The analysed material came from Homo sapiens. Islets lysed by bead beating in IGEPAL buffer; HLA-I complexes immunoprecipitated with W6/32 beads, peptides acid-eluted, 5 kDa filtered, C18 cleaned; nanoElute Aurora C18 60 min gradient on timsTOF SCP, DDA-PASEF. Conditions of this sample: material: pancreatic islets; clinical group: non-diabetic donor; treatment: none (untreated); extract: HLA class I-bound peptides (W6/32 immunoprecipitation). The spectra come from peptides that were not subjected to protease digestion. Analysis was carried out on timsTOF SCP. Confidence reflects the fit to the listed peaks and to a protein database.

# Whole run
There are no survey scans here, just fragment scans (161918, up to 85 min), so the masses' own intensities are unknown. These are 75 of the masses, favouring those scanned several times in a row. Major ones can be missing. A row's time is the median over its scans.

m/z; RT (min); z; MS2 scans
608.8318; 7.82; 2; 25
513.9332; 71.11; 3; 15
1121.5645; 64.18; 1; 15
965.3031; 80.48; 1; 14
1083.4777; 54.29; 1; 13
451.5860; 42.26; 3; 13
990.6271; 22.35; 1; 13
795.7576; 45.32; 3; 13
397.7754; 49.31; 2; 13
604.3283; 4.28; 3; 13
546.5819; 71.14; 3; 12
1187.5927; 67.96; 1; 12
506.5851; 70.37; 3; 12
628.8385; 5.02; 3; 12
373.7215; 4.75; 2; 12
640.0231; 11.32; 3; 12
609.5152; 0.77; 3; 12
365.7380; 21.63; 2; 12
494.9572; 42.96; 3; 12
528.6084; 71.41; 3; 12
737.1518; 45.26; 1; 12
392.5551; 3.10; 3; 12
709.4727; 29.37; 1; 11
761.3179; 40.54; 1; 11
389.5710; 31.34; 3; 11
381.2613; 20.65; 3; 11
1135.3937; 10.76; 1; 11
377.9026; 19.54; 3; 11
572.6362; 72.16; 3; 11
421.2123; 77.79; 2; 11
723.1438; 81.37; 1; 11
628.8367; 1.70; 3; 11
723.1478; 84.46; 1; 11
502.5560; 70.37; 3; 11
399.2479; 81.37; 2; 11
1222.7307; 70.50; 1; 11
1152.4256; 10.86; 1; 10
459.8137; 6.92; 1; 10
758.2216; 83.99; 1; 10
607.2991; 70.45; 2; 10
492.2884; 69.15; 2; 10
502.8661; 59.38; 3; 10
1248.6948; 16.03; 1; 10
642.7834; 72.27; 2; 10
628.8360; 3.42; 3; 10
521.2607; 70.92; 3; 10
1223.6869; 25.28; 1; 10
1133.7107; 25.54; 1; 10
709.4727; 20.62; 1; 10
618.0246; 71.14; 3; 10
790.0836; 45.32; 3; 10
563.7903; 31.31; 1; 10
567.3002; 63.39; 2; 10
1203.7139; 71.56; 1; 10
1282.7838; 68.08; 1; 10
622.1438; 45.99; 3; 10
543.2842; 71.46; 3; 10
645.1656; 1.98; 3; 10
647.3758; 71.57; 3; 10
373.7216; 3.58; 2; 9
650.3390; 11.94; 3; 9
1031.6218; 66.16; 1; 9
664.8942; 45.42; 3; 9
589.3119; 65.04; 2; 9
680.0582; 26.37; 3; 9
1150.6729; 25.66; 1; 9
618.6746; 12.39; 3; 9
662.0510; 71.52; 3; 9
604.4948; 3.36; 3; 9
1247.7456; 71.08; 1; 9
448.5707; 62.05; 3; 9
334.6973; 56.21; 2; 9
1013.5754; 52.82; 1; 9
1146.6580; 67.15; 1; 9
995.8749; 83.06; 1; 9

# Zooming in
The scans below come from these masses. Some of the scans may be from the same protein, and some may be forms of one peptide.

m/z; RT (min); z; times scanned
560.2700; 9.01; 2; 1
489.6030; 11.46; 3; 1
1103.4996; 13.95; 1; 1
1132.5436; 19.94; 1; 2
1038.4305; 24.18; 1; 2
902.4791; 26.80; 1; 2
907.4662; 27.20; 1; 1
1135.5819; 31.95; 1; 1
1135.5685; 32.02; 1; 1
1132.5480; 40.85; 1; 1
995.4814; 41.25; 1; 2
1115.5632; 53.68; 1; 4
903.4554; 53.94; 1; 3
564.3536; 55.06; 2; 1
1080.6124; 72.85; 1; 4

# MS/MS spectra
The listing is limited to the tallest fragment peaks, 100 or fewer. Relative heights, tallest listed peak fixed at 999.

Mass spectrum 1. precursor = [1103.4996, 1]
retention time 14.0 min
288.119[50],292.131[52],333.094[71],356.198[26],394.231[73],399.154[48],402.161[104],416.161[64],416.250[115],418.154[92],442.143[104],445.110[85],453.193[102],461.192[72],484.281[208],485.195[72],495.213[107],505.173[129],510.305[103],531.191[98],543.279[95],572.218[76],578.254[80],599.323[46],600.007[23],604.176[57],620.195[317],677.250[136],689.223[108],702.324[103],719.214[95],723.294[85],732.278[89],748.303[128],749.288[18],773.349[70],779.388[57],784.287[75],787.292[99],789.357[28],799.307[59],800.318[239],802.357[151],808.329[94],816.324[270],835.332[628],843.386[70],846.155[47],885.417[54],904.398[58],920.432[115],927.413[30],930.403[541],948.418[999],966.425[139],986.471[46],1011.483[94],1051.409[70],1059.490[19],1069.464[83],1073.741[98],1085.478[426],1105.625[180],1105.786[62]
Peaks accounted for:
- b3, 288.119
- y3, 356.198
- b4, 402.161
- y4, 484.281
- b5, 505.173
- y5, 599.323
- b6, 620.195
- y6, 702.324
- b7, 748.303
- b8, 835.332
- y8-H2O, 927.413
- b9-H2O, 930.403
- b9, 948.418
- p-H2O, 1085.478
What it could be:
  SAENCDKSLH, 99%
Source protein: Albumin (ALB, P02768)

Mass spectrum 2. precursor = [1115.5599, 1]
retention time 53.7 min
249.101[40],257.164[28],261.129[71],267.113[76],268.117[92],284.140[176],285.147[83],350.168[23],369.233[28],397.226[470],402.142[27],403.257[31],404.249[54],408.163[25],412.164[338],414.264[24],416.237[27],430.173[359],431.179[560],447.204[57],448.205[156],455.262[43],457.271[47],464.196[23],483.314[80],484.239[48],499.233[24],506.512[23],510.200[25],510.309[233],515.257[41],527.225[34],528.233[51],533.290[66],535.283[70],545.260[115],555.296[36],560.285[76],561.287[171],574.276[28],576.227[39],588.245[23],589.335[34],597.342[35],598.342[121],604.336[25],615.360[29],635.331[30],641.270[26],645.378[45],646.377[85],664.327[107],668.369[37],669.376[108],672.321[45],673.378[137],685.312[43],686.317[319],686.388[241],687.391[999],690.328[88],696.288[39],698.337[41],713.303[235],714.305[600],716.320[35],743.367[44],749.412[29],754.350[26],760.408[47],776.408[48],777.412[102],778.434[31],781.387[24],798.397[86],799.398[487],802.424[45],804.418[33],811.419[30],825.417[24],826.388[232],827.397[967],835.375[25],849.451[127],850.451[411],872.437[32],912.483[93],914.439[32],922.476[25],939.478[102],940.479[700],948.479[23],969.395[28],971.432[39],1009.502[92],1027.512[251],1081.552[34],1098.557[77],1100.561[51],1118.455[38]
Peaks accounted for:
- y4, 403.257
- b3, 430.173
- a4, 499.233
- b4, 527.225
- y5, 589.335
- a5, 685.312
- y6, 686.388
- b5, 713.303
- a6, 798.397
- b6, 826.388
- y7, 849.451
- b7, 939.478
What it could be:
  HEYPWILSA, 90%
Source protein: Coatomer subunit alpha (COPA, P53621)

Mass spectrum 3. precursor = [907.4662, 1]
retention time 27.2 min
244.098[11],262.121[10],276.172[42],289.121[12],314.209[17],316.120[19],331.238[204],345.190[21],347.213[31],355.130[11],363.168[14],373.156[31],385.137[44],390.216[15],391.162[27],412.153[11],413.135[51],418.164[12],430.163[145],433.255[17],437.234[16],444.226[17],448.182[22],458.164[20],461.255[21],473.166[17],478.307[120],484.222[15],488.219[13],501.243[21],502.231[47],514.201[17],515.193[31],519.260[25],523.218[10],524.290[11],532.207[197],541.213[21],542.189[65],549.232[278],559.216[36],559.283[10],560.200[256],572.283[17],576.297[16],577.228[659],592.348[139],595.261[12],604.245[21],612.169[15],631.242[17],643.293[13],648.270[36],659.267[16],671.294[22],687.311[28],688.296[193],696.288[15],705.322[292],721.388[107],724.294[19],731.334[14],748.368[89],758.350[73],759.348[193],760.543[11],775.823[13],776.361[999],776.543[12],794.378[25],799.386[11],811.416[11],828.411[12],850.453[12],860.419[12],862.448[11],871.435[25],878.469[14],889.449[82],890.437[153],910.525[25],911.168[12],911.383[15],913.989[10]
Peaks accounted for:
- internal EN, 244.098
- internal NF, 262.121
- internal FK, 276.172
- b3, 316.120
- y3, 331.238
- internal FKA, 347.213
- internal ENF-H2O, 373.156
- internal NFK, 390.216
- internal ENF, 391.162
- b4-H2O, 412.153
- b4-NH3, 413.135
- b4, 430.163
- internal NFKA, 461.255
- y4, 478.307
- internal ENFK, 519.260
- a5, 549.232
- b5-H2O, 559.216
- b5-NH3, 560.200
- b5, 577.228
- y5, 592.348
- b6-H2O, 687.311
- b6-NH3, 688.296
- b6, 705.322
- y6, 721.388
- a7, 748.368
- b7-H2O, 758.350
- b7-NH3, 759.348
- b7, 776.361
- y7, 850.453
- p-H2O, 889.449
- p-NH3, 890.437
What it could be:
  GEENFKAL, 95%
Source protein: Albumin (ALB, P02768)

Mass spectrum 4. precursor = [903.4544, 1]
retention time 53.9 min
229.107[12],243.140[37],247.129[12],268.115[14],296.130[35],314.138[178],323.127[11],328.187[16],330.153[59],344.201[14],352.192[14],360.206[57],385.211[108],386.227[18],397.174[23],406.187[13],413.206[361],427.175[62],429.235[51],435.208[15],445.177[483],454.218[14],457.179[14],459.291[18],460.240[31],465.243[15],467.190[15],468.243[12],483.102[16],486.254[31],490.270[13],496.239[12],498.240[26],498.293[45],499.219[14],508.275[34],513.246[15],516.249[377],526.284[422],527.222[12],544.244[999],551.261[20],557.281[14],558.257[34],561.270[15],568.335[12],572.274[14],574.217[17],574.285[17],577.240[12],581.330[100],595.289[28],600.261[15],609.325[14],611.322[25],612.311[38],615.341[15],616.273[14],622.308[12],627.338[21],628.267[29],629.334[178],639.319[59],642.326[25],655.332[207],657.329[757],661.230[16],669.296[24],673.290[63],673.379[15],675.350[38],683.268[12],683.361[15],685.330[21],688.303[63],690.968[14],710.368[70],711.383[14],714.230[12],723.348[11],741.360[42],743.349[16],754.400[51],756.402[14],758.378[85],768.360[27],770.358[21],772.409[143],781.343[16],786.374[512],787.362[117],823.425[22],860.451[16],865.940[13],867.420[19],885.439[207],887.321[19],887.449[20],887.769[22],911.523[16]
Peaks accounted for:
- y2, 247.129
- internal PTD-H2O, 296.130
- internal PTD, 314.138
- internal DVL, 328.187
- b3, 330.153
- internal PTDV, 413.206
- internal TDVL, 429.235
- b4, 445.177
- y4, 459.291
- a5, 516.249
- internal PTDVL, 526.284
- b5, 544.244
- a6, 629.334
- b6-H2O, 639.319
- internal PTDVLE, 655.332
- b6, 657.329
- y6, 675.350
- y7-H2O, 754.400
- a7, 758.378
- b7-H2O, 768.360
- y7, 772.409
- b7, 786.374
- p-H2O, 885.439
What it could be:
  MPTDVLEV, 99%
Source protein: Eukaryotic initiation factor 4A-II (EIF4A2, Q14240)

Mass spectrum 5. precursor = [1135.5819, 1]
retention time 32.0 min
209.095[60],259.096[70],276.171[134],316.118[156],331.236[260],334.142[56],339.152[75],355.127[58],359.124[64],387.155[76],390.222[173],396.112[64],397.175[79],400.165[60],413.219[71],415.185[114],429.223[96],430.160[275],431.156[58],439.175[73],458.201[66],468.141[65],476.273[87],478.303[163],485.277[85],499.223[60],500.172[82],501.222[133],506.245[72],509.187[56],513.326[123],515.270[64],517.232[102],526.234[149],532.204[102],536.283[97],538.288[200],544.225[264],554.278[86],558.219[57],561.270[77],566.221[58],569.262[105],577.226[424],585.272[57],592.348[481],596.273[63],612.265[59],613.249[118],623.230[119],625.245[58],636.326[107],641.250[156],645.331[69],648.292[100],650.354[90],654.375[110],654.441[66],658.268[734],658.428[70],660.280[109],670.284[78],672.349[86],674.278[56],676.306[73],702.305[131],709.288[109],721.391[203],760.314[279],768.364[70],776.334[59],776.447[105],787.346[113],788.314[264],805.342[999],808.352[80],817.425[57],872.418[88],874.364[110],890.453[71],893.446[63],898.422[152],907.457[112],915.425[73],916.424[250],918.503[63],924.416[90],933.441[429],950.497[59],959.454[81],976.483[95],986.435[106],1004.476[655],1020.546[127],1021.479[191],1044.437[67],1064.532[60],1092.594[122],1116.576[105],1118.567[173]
Relative to scan 3, this peptide measures about 228.12 Da heavier. Recurring here: scan 3's y3, y4, y5 and y6. Moved by the same mass: that scan's b3 to 544.225 (b5 here), b4 to 658.268 (b6 here), b5 to 805.342 (b7 here), b6 to 933.441 (b8 here), b7 to 1004.476 (b9 here).
Peaks accounted for:
- internal EE, 259.096
- internal FK, 276.171
- internal GEE, 316.118
- y3, 331.236
- internal NFK, 390.222
- b4, 415.185
- internal GEEN, 430.160
- internal GEEN+i, 431.156
- y4, 478.303
- b5, 544.225
- y5, 592.348
- b6-NH3, 641.250
- b6, 658.268
- y6, 721.391
- b7-NH3, 788.314
- b7, 805.342
- y8, 907.457
- b8-H2O, 915.425
- b8, 933.441
- a9, 976.483
- b9, 1004.476
- y9, 1020.546
What it could be:
  DLGEENFKAL, 99%
Source protein: Albumin (ALB, P02768)

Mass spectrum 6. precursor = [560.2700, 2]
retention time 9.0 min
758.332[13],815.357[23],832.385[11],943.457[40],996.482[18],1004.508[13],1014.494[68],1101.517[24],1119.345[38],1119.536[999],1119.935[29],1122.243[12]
Peaks accounted for:
- b6, 758.332
- b7, 815.357
- b8, 943.457
- b9-H2O, 996.482
- y9, 1004.508
- b9, 1014.494
- p, 1119.536
What it could be:
  DELRDEGKAS, 90%
Source protein: Albumin (ALB, P02768)

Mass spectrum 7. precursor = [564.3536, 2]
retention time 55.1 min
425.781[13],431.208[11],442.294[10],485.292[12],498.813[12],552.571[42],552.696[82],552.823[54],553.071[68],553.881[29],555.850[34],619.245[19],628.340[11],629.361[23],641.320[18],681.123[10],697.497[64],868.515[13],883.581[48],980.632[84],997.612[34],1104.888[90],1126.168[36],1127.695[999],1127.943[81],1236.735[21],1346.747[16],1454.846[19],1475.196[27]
Peaks accounted for:
- b3, 431.208
- y7²⁺, 442.294
- b8²⁺, 498.813
- p-NH3²⁺, 555.850
- y6, 697.497
- b7, 868.515
- y7, 883.581
- y8, 980.632
- p, 1127.695
What it could be:
  FPWPKVLKI, 90%
Source protein: Protein 4.1 (EPB41, P11171)

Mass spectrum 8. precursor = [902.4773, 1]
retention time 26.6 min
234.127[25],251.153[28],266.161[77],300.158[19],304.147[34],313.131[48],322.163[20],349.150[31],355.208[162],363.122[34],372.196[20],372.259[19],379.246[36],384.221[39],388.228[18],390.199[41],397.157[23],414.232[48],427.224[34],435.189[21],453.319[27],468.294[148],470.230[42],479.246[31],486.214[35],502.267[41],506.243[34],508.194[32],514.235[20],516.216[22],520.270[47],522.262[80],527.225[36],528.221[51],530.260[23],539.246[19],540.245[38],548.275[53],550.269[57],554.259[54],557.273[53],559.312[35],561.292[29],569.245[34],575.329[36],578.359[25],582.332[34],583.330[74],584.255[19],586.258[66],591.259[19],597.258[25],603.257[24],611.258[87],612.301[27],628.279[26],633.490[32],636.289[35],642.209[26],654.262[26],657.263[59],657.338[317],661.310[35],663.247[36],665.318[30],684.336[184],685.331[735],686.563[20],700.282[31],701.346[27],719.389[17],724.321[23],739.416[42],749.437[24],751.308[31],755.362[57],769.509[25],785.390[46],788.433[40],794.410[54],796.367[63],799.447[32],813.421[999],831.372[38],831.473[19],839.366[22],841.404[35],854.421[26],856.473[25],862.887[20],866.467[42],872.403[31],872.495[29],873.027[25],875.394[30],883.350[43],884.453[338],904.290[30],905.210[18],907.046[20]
Peaks accounted for:
- internal LH, 251.153
- internal HK, 266.161
- y3, 355.208
- internal LHK, 379.246
- b4, 435.189
- y4, 468.294
- a5, 520.270
- b5-H2O, 530.260
- b5, 548.275
- y5, 583.330
- a6, 657.338
- b6, 685.331
- y7, 739.416
- b7, 813.421
- p-H2O, 884.453
What it could be:
  YGVDLHKA, 98%
Source protein: Protein 4.1 (EPB41, P11171)

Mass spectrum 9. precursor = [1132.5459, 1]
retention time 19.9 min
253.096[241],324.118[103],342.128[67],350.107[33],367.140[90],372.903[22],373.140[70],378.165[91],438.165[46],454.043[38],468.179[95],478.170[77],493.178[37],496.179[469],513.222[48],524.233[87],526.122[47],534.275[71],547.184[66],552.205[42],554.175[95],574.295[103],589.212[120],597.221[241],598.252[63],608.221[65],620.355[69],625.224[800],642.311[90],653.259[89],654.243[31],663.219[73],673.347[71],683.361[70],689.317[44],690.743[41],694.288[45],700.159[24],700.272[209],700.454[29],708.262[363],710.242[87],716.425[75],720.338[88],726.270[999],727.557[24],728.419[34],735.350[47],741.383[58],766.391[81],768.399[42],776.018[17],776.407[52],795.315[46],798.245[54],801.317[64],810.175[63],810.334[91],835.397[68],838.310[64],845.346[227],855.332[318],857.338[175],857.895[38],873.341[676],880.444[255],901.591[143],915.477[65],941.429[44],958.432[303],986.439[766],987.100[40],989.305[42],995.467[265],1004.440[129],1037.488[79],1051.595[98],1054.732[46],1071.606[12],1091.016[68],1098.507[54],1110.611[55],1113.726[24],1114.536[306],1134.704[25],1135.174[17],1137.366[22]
Peaks accounted for:
- b2, 253.096
- b3, 367.140
- internal NEE, 373.140
- internal ETF, 378.165
- a4, 468.179
- b4-H2O, 478.170
- b4, 496.179
- a5, 597.221
- b5, 625.224
- b6-H2O, 708.262
- b6, 726.270
- y6, 766.391
- a7, 845.346
- b7-H2O, 855.332
- b7, 873.341
- y7, 880.444
- a8, 958.432
- b8, 986.439
- y8, 995.467
- p-H2O, 1114.536
What it could be:
  HDNEETFLK, 99%
Source protein: Albumin (ALB, P02768)

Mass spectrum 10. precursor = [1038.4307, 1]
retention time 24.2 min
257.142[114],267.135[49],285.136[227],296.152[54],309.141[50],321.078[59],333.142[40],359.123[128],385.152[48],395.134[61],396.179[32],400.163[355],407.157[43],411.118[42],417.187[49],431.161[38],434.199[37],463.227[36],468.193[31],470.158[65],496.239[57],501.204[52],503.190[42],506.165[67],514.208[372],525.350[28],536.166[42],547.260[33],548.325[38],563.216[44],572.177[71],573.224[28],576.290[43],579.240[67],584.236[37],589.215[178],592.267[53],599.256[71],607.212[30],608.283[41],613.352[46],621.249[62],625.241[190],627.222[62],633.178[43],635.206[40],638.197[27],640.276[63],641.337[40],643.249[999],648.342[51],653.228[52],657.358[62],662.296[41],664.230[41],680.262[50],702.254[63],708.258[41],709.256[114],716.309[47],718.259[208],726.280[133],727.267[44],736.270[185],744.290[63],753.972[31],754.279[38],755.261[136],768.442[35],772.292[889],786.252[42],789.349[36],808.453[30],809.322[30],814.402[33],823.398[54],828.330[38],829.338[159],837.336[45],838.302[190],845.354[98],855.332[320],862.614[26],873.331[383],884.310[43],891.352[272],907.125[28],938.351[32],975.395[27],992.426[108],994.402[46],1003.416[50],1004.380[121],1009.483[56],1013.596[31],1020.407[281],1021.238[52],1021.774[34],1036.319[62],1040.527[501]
Peaks accounted for:
- a2, 257.142
- y2, 267.135
- b2, 285.136
- internal DNE, 359.123
- y3, 396.179
- b3, 400.163
- b4, 514.208
- y5-H2O, 621.249
- b5-H2O, 625.241
- b5, 643.249
- a6, 744.290
- b6-NH3, 755.261
- b6, 772.292
- b7-H2O, 855.332
- y7, 891.352
- p-H2O, 1020.407
What it could be:
  FHDNEETF, 99%
Source protein: Albumin (ALB, P02768)

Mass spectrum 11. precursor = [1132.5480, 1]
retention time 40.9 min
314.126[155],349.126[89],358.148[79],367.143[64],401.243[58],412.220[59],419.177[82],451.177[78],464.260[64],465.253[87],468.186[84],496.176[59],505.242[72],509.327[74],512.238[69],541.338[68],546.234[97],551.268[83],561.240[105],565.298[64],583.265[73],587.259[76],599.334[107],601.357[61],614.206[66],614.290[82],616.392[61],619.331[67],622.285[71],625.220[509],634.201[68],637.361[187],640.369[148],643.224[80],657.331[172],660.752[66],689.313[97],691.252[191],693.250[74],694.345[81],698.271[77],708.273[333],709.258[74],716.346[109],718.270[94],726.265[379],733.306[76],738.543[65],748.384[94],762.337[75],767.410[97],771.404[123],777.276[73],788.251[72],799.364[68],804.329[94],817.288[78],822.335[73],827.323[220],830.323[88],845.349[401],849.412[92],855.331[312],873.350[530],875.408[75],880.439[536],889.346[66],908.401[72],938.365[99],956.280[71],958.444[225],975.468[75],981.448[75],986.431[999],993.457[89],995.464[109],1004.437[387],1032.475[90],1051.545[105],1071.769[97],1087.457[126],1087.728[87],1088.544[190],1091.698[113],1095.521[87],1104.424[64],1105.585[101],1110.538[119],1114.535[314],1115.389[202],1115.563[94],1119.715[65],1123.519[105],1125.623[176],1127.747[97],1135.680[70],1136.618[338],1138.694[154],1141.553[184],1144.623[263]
The same precursor as scan 9, but 21 min later. Recurring here: scan 9's b3, b4, b5, b6, b7, b8, y7 and y8.
Peaks accounted for:
- b3, 367.143
- a4, 468.186
- b4, 496.176
- y5-H2O, 619.331
- b5, 625.220
- y5, 637.361
- a6, 698.271
- b6, 726.265
- y6-H2O, 748.384
- a7, 845.349
- b7-H2O, 855.331
- b7, 873.350
- y7, 880.439
- b8, 986.431
- y8, 995.464
- p-H2O, 1114.535
What it could be:
  HDNEETFLK, 99%
Source protein: Albumin (ALB, P02768)

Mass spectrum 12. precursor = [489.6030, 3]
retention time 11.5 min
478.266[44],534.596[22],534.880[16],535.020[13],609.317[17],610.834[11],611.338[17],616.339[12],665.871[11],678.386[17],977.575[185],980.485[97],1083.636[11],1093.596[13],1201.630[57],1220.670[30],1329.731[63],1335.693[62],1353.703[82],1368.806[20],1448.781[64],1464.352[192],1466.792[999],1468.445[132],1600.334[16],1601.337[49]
Peaks accounted for:
- b10²⁺, 610.834
- y5, 678.386
- y10, 1201.630
- b10, 1220.670
- y11, 1329.731
- b11, 1335.693
- p, 1466.792
What it could be:
  HKSEVAHRFKDL, 90%
Source protein: Albumin (ALB, P02768)

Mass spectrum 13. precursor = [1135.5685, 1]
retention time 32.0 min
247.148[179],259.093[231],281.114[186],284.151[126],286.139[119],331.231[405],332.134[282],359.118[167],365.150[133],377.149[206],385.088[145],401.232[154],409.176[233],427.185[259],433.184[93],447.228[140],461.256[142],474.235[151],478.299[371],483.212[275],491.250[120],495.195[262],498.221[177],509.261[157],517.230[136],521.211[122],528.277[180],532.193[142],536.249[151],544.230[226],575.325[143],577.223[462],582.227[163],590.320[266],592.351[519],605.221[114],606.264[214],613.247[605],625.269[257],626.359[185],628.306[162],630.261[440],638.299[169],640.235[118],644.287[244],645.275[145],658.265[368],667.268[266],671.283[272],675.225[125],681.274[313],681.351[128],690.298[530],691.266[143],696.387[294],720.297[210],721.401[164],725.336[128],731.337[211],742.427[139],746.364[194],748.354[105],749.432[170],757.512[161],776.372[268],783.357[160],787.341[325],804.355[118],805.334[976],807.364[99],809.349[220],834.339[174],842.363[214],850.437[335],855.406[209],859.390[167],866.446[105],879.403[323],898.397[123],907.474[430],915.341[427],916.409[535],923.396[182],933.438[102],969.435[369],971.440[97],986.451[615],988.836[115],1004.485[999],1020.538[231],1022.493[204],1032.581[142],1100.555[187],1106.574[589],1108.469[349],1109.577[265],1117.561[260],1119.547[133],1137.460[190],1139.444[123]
The same precursor as scan 5 and at about the same time. The peaks in common include scan 5's b8, b9, y3, y4, y5, y6, y8 and y9.
Peaks accounted for:
- b3, 286.139
- y3, 331.231
- internal NFKA, 461.256
- y4, 478.299
- b5, 544.230
- y5-NH3, 575.325
- y5, 592.351
- b6-H2O, 640.235
- b6, 658.265
- y6, 721.401
- b7-H2O, 787.341
- b7, 805.334
- y7, 850.437
- y8, 907.474
- b8-NH3, 916.409
- b8, 933.438
- b9-H2O, 986.451
- b9, 1004.485
- y9, 1020.538
- p-H2O, 1117.561
What it could be:
  DLGEENFKAL, 99%
Source protein: Albumin (ALB, P02768)

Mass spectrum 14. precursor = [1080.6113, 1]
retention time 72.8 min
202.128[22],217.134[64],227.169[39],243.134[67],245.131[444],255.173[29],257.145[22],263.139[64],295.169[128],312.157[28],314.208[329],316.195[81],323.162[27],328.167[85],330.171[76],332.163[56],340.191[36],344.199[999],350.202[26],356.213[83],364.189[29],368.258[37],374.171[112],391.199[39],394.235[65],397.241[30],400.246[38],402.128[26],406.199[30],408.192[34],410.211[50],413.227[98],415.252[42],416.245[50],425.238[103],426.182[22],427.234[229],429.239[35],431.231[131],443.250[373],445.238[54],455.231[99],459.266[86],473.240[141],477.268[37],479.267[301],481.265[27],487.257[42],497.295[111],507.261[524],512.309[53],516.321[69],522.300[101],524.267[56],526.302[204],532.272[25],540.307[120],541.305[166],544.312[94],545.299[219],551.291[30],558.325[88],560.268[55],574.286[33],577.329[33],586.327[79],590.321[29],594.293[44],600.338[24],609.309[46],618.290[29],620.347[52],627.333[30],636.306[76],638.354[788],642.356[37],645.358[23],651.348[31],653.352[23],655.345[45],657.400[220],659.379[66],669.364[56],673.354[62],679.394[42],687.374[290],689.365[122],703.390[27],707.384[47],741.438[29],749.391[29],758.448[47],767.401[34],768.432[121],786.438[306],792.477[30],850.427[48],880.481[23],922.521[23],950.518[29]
Peaks accounted for:
- y2, 295.169
- b3, 314.208
- internal LEP, 340.191
- internal PFV, 344.199
- internal LLE, 356.213
- internal EPF, 374.171
- y3, 394.235
- internal FVY, 410.211
- a4, 415.252
- b4-H2O, 425.238
- b4, 443.250
- internal EPFV, 473.240
- internal LEPF, 487.257
- internal PFVY, 507.261
- a5, 512.309
- b5-H2O, 522.300
- b5, 540.307
- y4, 541.305
- y5, 638.354
- a6, 659.379
- b6-H2O, 669.364
- b6, 687.374
- y6-H2O, 749.391
- a7, 758.448
- y6, 767.401
- b7-H2O, 768.432
- b7, 786.438
- y7, 880.481
What it could be:
  SLLEPFVYL, 99%
Source protein: NF-kappa-B inhibitor-interacting Ras-like protein 2 (NKIRAS2, Q9NYR9)

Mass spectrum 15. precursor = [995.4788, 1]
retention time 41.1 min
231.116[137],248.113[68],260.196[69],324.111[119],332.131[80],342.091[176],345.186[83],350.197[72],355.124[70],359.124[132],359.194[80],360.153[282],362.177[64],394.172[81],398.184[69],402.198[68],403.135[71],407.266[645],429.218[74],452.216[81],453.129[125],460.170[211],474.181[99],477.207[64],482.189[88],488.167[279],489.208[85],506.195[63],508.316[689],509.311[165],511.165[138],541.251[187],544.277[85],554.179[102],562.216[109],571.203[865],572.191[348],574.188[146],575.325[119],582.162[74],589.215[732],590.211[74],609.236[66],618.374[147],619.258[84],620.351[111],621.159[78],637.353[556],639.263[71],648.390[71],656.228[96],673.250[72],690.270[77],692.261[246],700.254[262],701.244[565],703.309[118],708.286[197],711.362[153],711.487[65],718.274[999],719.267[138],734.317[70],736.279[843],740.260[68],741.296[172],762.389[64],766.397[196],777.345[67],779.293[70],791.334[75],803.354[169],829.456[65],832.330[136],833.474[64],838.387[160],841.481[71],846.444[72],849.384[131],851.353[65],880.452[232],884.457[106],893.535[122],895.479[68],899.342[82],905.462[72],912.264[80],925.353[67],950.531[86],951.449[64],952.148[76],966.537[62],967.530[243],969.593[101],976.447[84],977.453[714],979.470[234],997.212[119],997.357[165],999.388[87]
Relative to scan 9, the neutral mass is about 137.07 Da lighter. Shared peaks include that scan's y6 and y7. Shifted by that mass: that scan's b5 to 488.167 (b4 here), b6 to 589.215 (b5 here), b7 to 736.279 (b6 here), b8 to 849.384 (b7 here).
Peaks accounted for:
- y2, 260.196
- b3, 359.124
- y3, 407.266
- a4, 460.170
- internal NEET, 474.181
- b4, 488.167
- y4, 508.316
- y4+i, 509.311
- b5-H2O, 571.203
- b5-NH3, 572.191
- b5, 589.215
- b5+i, 590.211
- y5-NH3, 620.351
- y5, 637.353
- a6, 708.286
- b6-H2O, 718.274
- b6-NH3, 719.267
- b6, 736.279
- y6, 766.397
- b7-NH3, 832.330
- b7, 849.384
- y7, 880.452
- p-H2O, 977.453
What it could be:
  DNEETFLK, 99%
Source protein: Albumin (ALB, P02768)

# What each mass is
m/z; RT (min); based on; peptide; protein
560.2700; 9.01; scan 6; DELRDEGKAS; ALB
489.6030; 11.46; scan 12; HKSEVAHRFKDL; ALB
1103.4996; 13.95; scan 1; SAENCDKSLH; ALB
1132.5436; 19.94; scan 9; HDNEETFLK; ALB
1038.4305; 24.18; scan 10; FHDNEETF; ALB
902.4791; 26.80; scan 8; YGVDLHKA; EPB41
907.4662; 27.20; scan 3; GEENFKAL; ALB
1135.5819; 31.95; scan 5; DLGEENFKAL; ALB
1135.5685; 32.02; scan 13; DLGEENFKAL; ALB
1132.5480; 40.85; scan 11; HDNEETFLK; ALB
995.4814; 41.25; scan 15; DNEETFLK; ALB
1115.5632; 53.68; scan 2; HEYPWILSA; COPA
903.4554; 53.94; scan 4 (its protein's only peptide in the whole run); MPTDVLEV; EIF4A2 (rests on one peptide)
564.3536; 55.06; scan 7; FPWPKVLKI; EPB41
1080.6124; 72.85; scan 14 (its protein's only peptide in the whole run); SLLEPFVYL; NKIRAS2 (rests on one peptide)

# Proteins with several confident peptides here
- Scans 1, 3, 5, 6, 9, 10, 11, 12, 13 and 15: 8 peptides of Albumin (ALB, P02768). These scans cover residues 27-46, 82-91, 151-160 and 207-216 of its 609 residues.
- Scans 7 and 8: 2 peptides of Protein 4.1 (EPB41, P11171). These scans cover residues 396-403 and 432-440 of its 864 residues.